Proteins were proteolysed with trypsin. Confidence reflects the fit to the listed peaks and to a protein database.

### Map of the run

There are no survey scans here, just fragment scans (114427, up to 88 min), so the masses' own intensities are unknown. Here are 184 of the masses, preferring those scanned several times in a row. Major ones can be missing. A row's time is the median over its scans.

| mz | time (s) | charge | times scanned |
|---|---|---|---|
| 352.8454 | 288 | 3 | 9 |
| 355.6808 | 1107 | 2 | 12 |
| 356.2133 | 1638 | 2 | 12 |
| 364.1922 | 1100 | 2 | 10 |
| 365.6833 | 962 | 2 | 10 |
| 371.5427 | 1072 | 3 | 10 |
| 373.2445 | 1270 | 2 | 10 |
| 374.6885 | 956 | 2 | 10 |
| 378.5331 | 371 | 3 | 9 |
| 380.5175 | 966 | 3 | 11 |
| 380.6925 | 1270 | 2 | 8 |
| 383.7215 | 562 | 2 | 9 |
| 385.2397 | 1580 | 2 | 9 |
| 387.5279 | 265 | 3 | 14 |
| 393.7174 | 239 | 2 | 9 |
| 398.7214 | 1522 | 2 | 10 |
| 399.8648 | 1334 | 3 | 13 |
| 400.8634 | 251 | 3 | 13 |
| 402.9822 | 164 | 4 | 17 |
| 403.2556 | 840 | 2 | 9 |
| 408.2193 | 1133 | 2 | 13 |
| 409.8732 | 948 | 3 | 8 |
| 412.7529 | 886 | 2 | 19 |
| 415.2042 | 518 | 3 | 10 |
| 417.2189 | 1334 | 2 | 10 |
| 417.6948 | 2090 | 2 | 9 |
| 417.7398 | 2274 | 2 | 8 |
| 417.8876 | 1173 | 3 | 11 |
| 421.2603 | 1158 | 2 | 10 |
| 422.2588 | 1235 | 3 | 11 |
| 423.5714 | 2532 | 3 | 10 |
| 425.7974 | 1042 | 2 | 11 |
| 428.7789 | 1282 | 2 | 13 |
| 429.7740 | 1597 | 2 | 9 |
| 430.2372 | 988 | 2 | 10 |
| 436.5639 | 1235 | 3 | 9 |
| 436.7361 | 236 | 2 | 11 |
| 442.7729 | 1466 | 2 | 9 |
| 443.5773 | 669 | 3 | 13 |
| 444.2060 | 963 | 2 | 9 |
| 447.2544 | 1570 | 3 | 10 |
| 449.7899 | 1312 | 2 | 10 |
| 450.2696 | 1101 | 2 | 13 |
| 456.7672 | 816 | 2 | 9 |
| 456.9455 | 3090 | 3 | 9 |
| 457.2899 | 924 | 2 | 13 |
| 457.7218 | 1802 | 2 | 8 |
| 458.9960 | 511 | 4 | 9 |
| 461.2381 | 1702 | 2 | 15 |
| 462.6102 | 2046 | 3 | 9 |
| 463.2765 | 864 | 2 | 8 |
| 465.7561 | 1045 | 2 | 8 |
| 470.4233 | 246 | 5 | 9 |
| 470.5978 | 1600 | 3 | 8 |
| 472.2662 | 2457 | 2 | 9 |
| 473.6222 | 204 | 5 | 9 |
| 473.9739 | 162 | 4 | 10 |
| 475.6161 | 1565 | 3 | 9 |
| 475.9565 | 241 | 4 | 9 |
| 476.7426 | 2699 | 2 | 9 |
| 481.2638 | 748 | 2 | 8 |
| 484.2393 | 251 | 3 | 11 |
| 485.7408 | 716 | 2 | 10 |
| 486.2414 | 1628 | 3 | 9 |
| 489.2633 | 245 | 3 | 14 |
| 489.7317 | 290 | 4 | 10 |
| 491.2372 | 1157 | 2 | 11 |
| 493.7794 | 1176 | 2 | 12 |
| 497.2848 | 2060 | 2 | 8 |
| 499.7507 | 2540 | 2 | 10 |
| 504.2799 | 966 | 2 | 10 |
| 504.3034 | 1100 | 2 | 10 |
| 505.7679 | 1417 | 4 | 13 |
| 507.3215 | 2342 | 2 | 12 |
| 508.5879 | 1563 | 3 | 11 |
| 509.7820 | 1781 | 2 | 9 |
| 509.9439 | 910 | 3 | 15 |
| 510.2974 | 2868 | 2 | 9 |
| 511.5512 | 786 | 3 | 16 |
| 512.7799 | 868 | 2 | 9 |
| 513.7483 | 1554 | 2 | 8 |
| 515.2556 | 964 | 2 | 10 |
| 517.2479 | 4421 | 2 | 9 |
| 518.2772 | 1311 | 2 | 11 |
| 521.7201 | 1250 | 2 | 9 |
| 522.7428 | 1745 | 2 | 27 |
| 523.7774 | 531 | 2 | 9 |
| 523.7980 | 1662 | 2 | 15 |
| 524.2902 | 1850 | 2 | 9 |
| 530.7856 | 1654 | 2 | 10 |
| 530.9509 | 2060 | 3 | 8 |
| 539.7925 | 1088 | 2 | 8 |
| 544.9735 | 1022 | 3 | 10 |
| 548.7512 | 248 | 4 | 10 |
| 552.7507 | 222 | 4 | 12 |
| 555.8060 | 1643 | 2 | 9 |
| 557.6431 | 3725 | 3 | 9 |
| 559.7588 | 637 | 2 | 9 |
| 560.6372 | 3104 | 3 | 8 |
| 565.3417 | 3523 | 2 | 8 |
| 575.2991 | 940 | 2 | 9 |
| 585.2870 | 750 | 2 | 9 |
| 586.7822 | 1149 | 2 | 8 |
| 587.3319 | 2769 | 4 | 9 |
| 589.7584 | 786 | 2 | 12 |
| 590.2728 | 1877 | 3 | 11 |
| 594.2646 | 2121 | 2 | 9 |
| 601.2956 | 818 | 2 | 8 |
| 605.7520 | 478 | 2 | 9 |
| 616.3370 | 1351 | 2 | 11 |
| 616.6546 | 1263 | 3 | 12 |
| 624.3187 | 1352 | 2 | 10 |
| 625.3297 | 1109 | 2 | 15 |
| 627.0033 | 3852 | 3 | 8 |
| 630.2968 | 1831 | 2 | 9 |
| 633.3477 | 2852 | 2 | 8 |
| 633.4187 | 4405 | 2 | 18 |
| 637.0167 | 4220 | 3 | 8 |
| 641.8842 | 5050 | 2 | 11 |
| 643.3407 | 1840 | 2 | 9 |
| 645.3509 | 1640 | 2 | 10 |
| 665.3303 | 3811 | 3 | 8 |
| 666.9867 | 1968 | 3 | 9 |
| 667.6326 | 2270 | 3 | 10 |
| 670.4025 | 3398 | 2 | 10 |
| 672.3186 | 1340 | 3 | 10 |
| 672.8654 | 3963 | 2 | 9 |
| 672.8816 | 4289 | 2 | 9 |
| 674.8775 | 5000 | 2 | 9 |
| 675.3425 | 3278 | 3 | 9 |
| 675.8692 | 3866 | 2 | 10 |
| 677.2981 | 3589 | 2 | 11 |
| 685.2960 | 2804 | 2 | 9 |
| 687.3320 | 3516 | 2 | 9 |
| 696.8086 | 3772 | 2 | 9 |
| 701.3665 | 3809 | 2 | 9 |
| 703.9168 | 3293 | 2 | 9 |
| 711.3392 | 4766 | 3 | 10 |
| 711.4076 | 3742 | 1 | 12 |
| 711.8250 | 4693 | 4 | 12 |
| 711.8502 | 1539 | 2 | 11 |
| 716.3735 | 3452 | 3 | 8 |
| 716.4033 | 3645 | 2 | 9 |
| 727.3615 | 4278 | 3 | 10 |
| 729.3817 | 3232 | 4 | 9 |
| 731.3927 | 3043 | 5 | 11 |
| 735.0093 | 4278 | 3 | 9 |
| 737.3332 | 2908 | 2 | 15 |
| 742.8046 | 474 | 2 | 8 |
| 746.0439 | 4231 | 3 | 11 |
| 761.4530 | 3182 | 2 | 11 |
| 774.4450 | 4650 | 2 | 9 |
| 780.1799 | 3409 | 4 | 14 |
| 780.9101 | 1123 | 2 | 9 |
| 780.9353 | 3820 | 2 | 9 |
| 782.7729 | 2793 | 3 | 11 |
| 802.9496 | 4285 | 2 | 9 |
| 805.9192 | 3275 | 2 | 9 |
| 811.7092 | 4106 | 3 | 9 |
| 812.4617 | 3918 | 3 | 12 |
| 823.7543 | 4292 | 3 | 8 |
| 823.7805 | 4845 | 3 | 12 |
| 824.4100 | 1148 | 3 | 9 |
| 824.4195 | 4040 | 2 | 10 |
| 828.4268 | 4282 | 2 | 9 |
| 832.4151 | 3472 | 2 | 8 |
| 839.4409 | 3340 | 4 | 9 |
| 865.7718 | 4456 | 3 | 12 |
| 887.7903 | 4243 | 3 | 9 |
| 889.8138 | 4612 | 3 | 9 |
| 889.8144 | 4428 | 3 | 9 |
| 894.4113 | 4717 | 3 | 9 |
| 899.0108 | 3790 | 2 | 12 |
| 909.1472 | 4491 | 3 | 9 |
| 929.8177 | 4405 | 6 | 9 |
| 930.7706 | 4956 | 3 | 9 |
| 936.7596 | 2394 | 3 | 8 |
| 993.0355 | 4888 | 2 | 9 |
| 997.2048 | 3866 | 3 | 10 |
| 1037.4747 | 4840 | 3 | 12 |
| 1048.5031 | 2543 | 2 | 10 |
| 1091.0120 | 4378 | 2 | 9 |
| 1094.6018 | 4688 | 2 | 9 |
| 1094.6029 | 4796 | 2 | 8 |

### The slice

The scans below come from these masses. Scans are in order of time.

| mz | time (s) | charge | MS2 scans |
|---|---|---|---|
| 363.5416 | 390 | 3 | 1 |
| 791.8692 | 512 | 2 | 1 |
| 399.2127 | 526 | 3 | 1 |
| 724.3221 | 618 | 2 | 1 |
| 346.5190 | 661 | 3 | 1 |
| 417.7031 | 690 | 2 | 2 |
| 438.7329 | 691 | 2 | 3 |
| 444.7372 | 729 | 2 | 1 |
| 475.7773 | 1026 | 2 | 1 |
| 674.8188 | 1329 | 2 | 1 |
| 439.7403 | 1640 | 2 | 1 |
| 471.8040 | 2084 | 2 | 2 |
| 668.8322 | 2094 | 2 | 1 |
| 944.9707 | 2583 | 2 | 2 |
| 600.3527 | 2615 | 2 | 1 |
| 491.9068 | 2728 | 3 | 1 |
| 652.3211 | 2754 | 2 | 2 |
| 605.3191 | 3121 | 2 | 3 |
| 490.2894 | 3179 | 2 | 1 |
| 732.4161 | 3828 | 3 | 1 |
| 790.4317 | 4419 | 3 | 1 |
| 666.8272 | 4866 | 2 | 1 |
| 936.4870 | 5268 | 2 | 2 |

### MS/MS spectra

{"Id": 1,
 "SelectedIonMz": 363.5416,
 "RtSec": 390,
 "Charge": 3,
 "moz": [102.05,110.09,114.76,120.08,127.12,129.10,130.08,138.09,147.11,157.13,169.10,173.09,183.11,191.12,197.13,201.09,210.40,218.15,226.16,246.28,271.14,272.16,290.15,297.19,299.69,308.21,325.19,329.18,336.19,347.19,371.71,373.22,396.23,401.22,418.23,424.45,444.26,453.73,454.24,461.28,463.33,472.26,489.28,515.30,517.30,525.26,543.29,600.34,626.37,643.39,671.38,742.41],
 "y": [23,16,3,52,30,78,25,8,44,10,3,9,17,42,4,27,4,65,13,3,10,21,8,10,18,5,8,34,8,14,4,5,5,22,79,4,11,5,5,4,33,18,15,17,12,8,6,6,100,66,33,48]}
Marked peaks: y1 at 147.11; y2 at 218.15; y3 at 347.19; y4 at 418.23; y5 at 517.30; y6 at 600.34; b5 at 489.28; b7 at 671.38; b7^2 at 336.19; b8 at 742.41; b8^2 at 371.71; y1-H2O at 129.10; y3-H2O at 329.18; b2-NH3 at 183.11; b4-NH3 at 401.22; b5-NH3 at 472.26; a5 at 461.28; a7 at 643.39; internal-AE-CO at 173.09; internal-AE at 201.09; internal-AFA at 290.15; internal-AAT(-h2o)V at 325.19; imm E at 102.05; imm F at 120.08
Candidates, best first:
#1 KAFAAT(-h2o)VAEAK (0.90)

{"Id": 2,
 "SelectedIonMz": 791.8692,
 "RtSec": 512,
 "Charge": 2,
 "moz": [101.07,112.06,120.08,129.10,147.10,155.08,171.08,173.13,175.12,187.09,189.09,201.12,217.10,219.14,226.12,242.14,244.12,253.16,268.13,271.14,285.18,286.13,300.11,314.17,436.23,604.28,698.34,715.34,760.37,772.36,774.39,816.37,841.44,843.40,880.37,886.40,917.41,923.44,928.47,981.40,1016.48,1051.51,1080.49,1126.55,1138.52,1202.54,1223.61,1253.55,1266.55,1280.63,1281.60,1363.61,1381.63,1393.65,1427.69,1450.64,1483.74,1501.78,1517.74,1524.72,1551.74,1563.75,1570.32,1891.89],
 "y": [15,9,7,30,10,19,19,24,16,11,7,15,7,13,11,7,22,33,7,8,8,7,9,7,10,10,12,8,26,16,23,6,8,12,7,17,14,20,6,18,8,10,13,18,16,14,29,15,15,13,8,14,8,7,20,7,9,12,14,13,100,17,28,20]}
Marked peaks: y1 at 175.12; y4 at 604.28; y6 at 760.37; y7 at 923.44; y8 at 1051.51; y9 at 1138.52; y10 at 1253.55; y11 at 1381.63; b2 at 201.12; y11-H2O at 1363.61; a2 at 173.13; imm Q at 101.07
Candidates, best first:
#1 SIQDSQYGVEYHR selected as M+1 (0.99)

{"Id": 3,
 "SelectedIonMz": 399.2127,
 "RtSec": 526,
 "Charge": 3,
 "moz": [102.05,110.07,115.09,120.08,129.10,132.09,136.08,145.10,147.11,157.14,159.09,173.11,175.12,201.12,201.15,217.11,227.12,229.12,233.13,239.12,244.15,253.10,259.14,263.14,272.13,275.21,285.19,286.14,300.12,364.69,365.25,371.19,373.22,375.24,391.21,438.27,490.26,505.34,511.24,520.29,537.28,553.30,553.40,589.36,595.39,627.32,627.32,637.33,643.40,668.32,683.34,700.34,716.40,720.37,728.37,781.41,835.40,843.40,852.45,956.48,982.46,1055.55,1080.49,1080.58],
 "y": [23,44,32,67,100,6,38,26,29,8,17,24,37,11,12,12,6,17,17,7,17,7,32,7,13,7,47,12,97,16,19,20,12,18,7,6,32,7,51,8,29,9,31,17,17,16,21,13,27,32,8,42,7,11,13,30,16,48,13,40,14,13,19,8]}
Marked peaks: y1 at 147.11; y2 at 275.21; y3 at 438.27; y4 at 553.30; y5 at 668.32; y6 at 781.41; y6^2 at 391.21; y7 at 852.45; imm E at 102.05; imm Y at 136.08
Candidates, best first:
#1 LETALDDYKK (0.90)

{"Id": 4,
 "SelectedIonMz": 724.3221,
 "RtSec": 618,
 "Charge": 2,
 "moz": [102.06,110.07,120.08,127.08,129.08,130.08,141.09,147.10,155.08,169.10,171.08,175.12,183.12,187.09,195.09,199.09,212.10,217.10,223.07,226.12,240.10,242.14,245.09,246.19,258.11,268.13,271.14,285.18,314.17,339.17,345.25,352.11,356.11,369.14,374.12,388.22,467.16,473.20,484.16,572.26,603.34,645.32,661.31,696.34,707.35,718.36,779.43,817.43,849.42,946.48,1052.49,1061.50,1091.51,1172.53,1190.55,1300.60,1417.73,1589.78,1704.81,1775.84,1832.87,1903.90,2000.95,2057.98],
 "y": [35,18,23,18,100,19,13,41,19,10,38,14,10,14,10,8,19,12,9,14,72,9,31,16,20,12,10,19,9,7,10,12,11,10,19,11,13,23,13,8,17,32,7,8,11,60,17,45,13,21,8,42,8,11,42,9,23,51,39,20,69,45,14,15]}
Marked peaks: y3 at 345.25; y5 at 603.34; y6 at 718.36; y7 at 817.43; y8 at 946.48; y9 at 1061.50; y10 at 1190.55; b2 at 258.11; y10-H2O at 1172.53; y11-H2O at 1300.60; b2-H2O at 240.10; b3-H2O at 369.14; b4-H2O at 484.16; a1 at 102.06; internal-EDE-H2O at 356.11; internal-EDE at 374.12
Candidates, best first:
#1 EQEDEVDEEVVK (0.99)

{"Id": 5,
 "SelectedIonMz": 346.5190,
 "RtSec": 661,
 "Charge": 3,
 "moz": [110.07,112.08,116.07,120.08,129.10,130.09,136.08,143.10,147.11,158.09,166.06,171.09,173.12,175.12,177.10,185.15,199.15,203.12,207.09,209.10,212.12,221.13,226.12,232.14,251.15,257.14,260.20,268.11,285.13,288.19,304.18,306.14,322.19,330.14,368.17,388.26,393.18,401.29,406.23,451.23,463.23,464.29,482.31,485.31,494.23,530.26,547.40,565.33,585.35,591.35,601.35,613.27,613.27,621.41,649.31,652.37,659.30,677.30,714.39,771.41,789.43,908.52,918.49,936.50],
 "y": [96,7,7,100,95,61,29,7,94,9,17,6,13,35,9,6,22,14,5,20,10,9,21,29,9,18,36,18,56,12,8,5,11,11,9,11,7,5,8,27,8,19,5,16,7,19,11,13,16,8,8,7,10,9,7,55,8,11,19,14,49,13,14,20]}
Marked peaks: y1 at 147.11; y2 at 260.20; y4 at 464.29; y5 at 565.33; y6 at 652.37; y7 at 789.43; y8 at 936.50; y1-H2O at 129.10; y1-NH3 at 130.09; y7-H2O at 771.41; y8-H2O at 918.49; b3-H2O at 368.17; b6-H2O at 613.27; a2 at 221.13; internal-FH-CO at 257.14; internal-FH at 285.13; internal-TGF at 306.14; internal-STGF at 393.18; imm H at 110.07; imm F at 120.08
Candidates, best first:
#1 TFHSTGFLK (0.99)

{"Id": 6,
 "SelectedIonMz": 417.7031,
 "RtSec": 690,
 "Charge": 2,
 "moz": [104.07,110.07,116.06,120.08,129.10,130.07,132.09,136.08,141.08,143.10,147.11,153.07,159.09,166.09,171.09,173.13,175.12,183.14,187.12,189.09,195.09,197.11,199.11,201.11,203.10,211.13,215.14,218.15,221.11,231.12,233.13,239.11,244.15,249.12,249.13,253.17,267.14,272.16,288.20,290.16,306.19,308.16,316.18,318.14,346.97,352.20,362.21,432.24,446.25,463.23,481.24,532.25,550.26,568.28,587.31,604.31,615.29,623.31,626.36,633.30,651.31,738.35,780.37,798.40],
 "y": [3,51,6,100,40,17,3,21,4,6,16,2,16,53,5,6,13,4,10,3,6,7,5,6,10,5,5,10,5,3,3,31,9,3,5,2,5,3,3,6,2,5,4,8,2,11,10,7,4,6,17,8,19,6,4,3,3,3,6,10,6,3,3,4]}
Marked peaks: y1 at 166.09; y2 at 267.14; b2 at 239.11; b3 at 352.20; b4 at 481.24; b5 at 568.28; y2-H2O at 249.12; b4-H2O at 463.23; b5-H2O at 550.26; b6-H2O at 651.31; internal-ST at 189.09; internal-TI at 215.14; imm H at 110.07; imm F at 120.08
Candidates, best first:
#1 HTIESTF (0.95)

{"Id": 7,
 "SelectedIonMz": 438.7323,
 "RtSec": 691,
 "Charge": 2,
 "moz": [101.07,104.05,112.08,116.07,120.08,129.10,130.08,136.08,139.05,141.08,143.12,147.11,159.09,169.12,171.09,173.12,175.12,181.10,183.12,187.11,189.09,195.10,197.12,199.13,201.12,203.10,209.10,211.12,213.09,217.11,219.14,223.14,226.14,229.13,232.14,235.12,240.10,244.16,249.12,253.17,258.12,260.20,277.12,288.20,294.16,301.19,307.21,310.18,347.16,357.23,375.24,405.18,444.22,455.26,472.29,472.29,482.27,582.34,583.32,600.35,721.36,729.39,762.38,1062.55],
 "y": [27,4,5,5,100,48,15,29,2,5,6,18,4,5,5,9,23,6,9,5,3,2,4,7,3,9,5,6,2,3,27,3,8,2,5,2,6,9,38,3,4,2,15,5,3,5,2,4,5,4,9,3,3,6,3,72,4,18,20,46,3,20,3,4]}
Marked peaks: y1 at 175.12; y2 at 288.20; y3 at 375.24; y4 at 472.29; y5 at 600.35; y6 at 729.39; b2 at 277.12; b3 at 405.18; y3-H2O at 357.23; y4-NH3 at 455.26; y5-H2O at 582.34; y5-NH3 at 583.32; a2 at 249.12; internal-SL at 201.12; imm F at 120.08
Candidates, best first:
#1 FEQPSLR (0.99)

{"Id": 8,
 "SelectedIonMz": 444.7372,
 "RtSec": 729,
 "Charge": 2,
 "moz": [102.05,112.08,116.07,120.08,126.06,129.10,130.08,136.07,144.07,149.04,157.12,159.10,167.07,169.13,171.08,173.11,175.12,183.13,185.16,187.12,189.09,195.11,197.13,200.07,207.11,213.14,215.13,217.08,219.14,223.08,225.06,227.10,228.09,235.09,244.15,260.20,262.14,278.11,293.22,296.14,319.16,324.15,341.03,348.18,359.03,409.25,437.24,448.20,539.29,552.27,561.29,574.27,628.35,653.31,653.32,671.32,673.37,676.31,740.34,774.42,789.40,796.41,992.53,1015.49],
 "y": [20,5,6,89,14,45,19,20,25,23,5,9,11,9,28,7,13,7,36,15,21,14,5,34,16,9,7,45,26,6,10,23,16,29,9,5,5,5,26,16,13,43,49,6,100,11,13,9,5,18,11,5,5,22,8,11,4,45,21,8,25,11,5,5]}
Marked peaks: y2 at 262.14; y3 at 319.16; y4 at 448.20; y5 at 561.29; y6 at 676.31; y7 at 789.40; imm E at 102.05
Candidates, best first:
#1 VLDIEGDK (0.90)

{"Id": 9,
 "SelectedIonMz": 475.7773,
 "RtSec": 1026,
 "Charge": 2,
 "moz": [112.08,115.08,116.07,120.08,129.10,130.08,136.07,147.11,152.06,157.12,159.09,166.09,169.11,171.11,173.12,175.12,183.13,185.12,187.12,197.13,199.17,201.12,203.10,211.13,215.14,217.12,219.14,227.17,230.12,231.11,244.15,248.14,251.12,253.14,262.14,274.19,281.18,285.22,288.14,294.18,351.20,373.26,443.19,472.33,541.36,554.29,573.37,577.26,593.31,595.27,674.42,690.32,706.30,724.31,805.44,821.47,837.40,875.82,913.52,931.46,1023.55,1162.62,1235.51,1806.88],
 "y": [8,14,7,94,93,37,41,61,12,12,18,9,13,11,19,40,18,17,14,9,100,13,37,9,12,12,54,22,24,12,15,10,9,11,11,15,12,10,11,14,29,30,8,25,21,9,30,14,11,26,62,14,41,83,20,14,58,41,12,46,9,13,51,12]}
Marked peaks: y1 at 175.12; y2 at 274.19; y3 at 373.26; y4 at 472.33; y5 at 573.37; y6 at 674.42; a2 at 248.14; imm F at 120.08
Candidates, best first:
#1 QFTTVVVR selected as M+1 (0.99)

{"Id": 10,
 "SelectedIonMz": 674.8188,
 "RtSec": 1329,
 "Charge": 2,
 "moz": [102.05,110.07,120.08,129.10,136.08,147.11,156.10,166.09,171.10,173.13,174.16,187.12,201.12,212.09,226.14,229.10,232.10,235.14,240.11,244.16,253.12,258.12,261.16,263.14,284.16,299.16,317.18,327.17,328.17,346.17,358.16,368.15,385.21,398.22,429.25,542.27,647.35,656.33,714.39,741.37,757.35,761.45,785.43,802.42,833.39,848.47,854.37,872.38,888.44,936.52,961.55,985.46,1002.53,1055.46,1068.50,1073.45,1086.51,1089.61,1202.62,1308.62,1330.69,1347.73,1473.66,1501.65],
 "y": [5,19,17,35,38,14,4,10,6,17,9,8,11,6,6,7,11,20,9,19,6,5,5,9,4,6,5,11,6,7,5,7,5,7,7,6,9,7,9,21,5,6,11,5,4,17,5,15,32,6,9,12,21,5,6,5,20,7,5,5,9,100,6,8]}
Marked peaks: y3 at 328.17; y7 at 757.35; y8 at 872.38; y9 at 985.46; y10 at 1086.51; b2 at 263.14; y8-H2O at 854.37; y10-H2O at 1068.50; b3-H2O at 346.17; b8-H2O at 888.44; a2 at 235.14; imm H at 110.07; imm Y at 136.08
Candidates, best first:
#1 VYTIDNSLDHTA (0.80)

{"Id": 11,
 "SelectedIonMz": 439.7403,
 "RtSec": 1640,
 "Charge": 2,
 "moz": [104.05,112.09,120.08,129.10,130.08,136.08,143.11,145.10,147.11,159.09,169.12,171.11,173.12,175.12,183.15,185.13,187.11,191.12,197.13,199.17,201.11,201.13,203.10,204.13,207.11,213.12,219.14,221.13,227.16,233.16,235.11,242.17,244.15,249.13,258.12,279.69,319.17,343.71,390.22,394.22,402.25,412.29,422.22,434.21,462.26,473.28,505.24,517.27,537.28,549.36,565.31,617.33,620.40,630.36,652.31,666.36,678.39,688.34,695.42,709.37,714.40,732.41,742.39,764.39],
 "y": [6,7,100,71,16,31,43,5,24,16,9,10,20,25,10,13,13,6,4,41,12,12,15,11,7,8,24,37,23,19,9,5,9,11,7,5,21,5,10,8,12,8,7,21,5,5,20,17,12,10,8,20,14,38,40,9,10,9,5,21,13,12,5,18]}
Marked peaks: y3 at 319.17; y5 at 505.24; y6 at 652.31; b6 at 617.33; imm F at 120.08
Candidates, best first:
#1 LLFADGSR (0.90)

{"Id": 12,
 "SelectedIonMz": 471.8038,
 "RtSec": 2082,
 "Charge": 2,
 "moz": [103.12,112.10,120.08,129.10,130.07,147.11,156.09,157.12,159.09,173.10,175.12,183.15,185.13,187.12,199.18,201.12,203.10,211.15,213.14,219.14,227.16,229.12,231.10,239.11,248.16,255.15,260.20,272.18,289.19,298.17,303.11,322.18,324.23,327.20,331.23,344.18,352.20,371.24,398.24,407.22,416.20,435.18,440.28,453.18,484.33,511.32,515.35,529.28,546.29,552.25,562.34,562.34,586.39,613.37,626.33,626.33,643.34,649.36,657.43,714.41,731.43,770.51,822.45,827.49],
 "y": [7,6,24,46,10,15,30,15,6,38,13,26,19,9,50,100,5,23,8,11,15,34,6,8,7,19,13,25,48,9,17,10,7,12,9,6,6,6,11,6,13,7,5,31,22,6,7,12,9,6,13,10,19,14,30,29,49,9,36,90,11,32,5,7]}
Marked peaks: y1 at 147.11; y2 at 260.20; y3 at 331.23; y5 at 515.35; y6 at 586.39; y7 at 657.43; y8 at 770.51; y1-H2O at 129.10
Candidates, best first:
#1 TALAAAIALK (0.90)

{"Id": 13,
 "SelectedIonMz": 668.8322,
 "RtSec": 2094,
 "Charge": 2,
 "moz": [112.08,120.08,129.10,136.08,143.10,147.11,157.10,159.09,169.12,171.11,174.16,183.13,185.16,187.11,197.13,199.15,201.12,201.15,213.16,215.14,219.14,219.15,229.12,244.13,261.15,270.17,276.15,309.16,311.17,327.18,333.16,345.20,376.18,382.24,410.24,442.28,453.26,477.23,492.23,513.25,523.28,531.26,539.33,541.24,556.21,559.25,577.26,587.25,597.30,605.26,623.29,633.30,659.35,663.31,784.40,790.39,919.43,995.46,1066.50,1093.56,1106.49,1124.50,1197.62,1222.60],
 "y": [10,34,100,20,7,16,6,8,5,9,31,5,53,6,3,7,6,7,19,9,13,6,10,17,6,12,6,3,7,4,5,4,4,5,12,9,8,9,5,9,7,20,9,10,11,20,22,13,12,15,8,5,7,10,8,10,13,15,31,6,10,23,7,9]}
Marked peaks: y2 at 261.15; y3 at 376.18; y4 at 477.23; y5 at 663.31; y8 at 995.46; y9 at 1124.50; b2 at 213.16; y2-NH3 at 244.13; y9-H2O at 1106.49; imm F at 120.08; imm W at 159.09
Candidates, best first:
#1 LVEGFQWTDKN (0.99)

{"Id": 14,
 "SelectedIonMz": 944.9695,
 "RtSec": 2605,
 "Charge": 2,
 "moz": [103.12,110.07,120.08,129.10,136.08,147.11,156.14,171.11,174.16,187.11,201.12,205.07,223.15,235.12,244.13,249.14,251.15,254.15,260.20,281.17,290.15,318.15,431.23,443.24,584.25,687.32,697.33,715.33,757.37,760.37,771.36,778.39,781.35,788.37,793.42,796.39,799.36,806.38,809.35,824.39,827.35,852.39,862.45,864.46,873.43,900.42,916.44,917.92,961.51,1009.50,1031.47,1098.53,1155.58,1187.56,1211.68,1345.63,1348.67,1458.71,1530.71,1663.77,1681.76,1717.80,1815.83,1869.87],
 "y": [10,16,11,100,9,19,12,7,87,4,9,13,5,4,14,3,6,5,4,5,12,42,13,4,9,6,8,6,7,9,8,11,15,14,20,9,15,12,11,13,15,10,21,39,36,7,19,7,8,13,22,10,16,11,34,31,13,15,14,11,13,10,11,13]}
Marked peaks: y6 at 788.37; y8 at 916.44; y9 at 1031.47; y11 at 1187.56; y13 at 1345.63; y14 at 1458.71; b2 at 205.07; b3 at 318.15; b4 at 431.23; y1-H2O at 129.10; y6-NH3 at 771.36; y17-H2O^2 at 862.45; b3-CH4SO at 254.15; a3 at 290.15; imm Y at 136.08
Candidates, best first:
#1 M(ox)GIIIGTGVN(deam)GAYYESVK (0.90)

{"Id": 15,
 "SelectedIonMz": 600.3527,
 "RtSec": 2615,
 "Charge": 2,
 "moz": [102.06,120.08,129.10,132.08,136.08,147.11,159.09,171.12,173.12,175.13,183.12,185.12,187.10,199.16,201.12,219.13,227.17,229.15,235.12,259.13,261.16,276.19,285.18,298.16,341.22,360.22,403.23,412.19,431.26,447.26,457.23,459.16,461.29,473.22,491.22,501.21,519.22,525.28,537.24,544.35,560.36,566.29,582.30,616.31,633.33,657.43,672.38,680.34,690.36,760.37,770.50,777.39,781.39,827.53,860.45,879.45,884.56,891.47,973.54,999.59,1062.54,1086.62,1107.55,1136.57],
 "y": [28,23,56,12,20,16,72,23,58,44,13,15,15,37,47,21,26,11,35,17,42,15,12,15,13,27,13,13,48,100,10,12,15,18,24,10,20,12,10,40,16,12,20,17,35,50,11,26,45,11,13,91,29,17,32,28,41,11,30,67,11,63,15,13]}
Marked peaks: y1 at 147.11; y3 at 261.16; y4 at 360.22; y5 at 431.26; y6 at 544.35; y7 at 657.43; y8 at 770.50; y9 at 827.53; y10 at 884.56; y11 at 999.59; y12 at 1086.62; b2 at 201.12; internal-GGLL at 341.22
Candidates, best first:
#1 LSDGGLLIAVGGK (0.99)

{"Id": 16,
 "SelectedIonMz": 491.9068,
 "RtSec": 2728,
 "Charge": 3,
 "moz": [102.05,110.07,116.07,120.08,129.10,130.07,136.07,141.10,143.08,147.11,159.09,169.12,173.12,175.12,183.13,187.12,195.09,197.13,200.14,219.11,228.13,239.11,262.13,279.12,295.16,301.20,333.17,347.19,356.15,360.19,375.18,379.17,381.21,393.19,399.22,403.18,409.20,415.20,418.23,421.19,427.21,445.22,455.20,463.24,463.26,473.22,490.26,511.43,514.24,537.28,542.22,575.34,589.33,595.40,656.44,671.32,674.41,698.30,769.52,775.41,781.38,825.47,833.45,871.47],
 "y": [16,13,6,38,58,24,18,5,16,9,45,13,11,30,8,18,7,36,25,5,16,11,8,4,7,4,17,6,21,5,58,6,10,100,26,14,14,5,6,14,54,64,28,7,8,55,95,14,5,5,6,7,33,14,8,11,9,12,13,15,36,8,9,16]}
Marked peaks: y1 at 175.12; y4 at 490.26; y5 at 589.33; y5^2 at 295.16; y6 at 775.41; b6 at 698.30; y11-NH3^2 at 671.32; a2 at 200.14; internal-PEE at 356.15; internal-PEEW at 542.22; imm E at 102.05; imm W at 159.09
Candidates, best first:
#1 NLDPEEWVVSER selected as M+1 (0.60)

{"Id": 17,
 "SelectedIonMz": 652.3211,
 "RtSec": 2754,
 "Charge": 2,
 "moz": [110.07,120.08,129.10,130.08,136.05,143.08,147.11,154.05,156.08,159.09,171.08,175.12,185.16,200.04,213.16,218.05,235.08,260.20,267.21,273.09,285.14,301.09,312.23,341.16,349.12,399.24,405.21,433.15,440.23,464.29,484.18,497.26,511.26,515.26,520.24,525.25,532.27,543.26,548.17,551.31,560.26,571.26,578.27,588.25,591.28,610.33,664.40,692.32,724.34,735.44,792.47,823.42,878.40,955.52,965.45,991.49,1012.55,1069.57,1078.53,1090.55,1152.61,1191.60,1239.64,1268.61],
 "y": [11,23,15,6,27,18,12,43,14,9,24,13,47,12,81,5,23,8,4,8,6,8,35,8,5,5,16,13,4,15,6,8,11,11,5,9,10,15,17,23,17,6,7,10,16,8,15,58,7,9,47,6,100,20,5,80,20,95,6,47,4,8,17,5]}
Marked peaks: y1 at 147.11; y2 at 260.20; y4 at 464.29; y5 at 551.31; y6 at 664.40; y7 at 735.44; y8 at 792.47; y9 at 955.52; y10 at 1012.55; y11 at 1069.57; b2 at 235.08; b4 at 349.12; y1-H2O at 129.10; y12-CH4SO at 1152.61; internal-YGAL at 405.21; imm F at 120.08
Candidates, best first:
#1 SM(ox)GGYGALSGFLK (0.99)

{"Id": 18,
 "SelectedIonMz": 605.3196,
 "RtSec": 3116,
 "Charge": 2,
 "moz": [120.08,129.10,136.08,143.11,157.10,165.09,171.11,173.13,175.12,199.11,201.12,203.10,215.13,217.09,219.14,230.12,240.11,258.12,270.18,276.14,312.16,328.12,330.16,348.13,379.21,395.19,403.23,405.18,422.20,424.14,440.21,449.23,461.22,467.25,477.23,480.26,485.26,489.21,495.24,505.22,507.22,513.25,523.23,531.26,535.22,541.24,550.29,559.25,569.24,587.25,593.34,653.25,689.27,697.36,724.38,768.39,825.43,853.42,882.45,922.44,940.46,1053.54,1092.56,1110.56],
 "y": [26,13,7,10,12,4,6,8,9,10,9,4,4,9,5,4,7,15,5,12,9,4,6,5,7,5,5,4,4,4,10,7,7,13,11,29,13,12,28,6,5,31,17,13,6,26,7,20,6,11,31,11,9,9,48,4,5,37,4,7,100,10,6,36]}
Marked peaks: y1 at 175.12; y3 at 379.21; y4 at 480.26; y5 at 593.34; y6 at 724.38; y7 at 853.42; y8 at 940.46; y9 at 1053.54; y10 at 1110.56; b3 at 270.18; y8-H2O at 922.44; y10-H2O at 1092.56; internal-GL at 171.11; internal-LS at 201.12; imm F at 120.08
Candidates, best first:
#1 VGLSEMITFGR (0.99)

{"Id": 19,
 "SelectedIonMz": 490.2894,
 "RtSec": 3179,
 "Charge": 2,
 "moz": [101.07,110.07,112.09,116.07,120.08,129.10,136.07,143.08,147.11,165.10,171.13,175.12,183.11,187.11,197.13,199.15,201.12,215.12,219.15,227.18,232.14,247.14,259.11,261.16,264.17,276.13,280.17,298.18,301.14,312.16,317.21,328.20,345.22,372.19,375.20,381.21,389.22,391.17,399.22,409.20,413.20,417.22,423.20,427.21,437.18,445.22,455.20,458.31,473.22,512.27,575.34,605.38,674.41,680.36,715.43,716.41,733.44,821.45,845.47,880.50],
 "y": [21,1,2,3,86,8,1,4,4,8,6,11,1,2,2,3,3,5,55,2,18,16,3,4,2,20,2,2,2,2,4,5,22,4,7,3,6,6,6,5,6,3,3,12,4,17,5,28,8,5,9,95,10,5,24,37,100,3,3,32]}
Marked peaks: y1 at 175.12; y2 at 232.14; y3 at 345.22; y4 at 458.31; y5 at 605.38; y6 at 733.44; y7 at 880.50; b2 at 247.14; b3 at 375.20; y3-NH3 at 328.20; y6-NH3 at 716.41; a2 at 219.15; internal-LL at 227.18; internal-FL at 261.16; internal-FQ at 276.13; internal-QFL at 389.22; internal-FQF at 423.20; imm Q at 101.07; imm R-NH3 at 112.09; imm F at 120.08
Candidates, best first:
#1 VFQFLLGR (0.99)

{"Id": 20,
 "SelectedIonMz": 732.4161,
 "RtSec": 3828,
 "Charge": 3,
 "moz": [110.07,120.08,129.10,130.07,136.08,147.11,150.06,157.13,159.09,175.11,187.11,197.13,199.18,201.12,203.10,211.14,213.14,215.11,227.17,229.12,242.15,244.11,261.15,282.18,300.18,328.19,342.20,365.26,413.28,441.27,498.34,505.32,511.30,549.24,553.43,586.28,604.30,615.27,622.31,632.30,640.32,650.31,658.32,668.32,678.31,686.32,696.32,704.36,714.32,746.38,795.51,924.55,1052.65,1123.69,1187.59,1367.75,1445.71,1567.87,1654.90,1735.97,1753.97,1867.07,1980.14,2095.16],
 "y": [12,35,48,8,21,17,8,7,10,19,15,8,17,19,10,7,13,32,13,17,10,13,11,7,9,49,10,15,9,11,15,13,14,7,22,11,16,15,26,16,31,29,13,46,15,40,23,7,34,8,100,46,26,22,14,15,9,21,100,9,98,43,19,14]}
Marked peaks: y4 at 498.34; y7 at 795.51; y8 at 924.55; y9 at 1052.65; y10 at 1123.69; y12 at 1367.75; y14 at 1567.87; y15 at 1654.90; y16 at 1753.97; y17 at 1867.07; y18 at 1980.14; y19 at 2095.16; b3 at 328.19; b4 at 441.27; y16-H2O at 1735.97; a4 at 413.28; internal-SL at 201.12; internal-DLL at 342.20
Candidates, best first:
#1 VDLLVSSLDEAKEPSLPLLR selected as M+1 (0.99)

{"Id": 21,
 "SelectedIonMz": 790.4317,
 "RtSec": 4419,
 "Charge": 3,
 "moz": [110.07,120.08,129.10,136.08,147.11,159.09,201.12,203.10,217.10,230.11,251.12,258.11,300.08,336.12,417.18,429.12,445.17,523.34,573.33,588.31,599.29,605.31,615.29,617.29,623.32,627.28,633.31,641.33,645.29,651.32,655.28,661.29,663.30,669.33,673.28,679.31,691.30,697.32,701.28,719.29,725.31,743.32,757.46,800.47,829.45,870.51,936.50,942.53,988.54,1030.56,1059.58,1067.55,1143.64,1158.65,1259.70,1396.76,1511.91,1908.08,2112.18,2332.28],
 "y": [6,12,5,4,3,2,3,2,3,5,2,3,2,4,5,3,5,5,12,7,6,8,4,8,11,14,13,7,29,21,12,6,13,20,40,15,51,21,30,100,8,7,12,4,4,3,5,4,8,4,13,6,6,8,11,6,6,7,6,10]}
Marked peaks: y5 at 573.33; y7 at 800.47; y9 at 988.54; y10 at 1059.58; y11 at 1158.65; y12 at 1259.70; y13 at 1396.76; y18 at 1908.08; y20 at 2112.18; b2 at 258.11; b4-NH3 at 445.17; imm H at 110.07; imm F at 120.08
Candidates, best first:
#1 QEGFALTLLHTVASTNLPLSTR (0.90)

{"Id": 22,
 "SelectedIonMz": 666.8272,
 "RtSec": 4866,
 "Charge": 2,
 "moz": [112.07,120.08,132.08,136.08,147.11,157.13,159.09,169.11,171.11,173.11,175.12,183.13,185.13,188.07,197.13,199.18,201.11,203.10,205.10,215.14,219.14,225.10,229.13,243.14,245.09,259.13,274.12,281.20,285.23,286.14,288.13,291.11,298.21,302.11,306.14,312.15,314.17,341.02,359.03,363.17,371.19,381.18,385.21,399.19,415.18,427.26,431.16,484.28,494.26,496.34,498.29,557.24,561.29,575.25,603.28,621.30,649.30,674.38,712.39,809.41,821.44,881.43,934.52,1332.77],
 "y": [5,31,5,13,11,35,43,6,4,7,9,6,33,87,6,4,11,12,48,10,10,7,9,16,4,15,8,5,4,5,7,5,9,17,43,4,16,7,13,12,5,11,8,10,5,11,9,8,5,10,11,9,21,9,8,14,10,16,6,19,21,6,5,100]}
Marked peaks: y1 at 205.10; y2 at 306.14; b2 at 185.13; b3 at 298.21; b4 at 427.26; b5 at 498.29; b7 at 712.39; y2-H2O at 288.13; internal-AVD at 286.14; internal-LEA at 314.17; internal-EAVD at 415.18; internal-DWE at 431.16; imm W at 159.09
Candidates, best first:
#1 AILEAVDWETW (0.99)

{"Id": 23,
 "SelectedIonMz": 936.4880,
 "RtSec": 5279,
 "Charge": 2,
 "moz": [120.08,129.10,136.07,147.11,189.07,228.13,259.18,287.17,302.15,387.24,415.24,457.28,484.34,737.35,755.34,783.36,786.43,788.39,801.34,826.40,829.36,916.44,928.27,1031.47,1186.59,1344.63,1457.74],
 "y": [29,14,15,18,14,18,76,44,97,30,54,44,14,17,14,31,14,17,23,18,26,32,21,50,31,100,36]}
Marked peaks: y1 at 147.11; y6 at 788.39; y8 at 916.44; y11 at 1186.59; y13 at 1344.63; y14 at 1457.74; b2 at 189.07; b3 at 302.15; b4 at 415.24; y1-H2O at 129.10; a4 at 387.24; imm Y at 136.07
Candidates, best first:
#1 MGIIIGTGVNGAYYESVK (0.90)

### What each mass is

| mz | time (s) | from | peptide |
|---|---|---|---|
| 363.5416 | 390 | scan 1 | KAFAAT(-h2o)VAEAK |
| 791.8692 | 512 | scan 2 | SIQDSQYGVEYHR selected as M+1 |
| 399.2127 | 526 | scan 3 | LETALDDYKK |
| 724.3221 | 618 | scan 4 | EQEDEVDEEVVK |
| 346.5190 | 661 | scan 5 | TFHSTGFLK |
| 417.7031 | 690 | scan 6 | HTIESTF |
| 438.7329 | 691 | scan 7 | FEQPSLR |
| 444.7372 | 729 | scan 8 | VLDIEGDK |
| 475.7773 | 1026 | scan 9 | QFTTVVVR selected as M+1 |
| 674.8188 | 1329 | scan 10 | VYTIDNSLDHTA (uncertain) |
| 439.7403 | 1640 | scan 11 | LLFADGSR |
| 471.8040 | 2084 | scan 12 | TALAAAIALK |
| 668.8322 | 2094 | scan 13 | LVEGFQWTDKN |
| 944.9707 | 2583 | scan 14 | M(ox)GIIIGTGVN(deam)GAYYESVK |
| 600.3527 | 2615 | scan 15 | LSDGGLLIAVGGK |
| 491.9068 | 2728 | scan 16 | NLDPEEWVVSER selected as M+1 (uncertain) |
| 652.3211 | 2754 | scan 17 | SM(ox)GGYGALSGFLK |
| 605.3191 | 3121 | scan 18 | VGLSEMITFGR |
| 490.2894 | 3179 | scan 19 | VFQFLLGR |
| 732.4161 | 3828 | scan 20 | VDLLVSSLDEAKEPSLPLLR selected as M+1 |
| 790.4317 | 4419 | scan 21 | QEGFALTLLHTVASTNLPLSTR |
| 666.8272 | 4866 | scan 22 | AILEAVDWETW |
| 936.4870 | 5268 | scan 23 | MGIIIGTGVNGAYYESVK |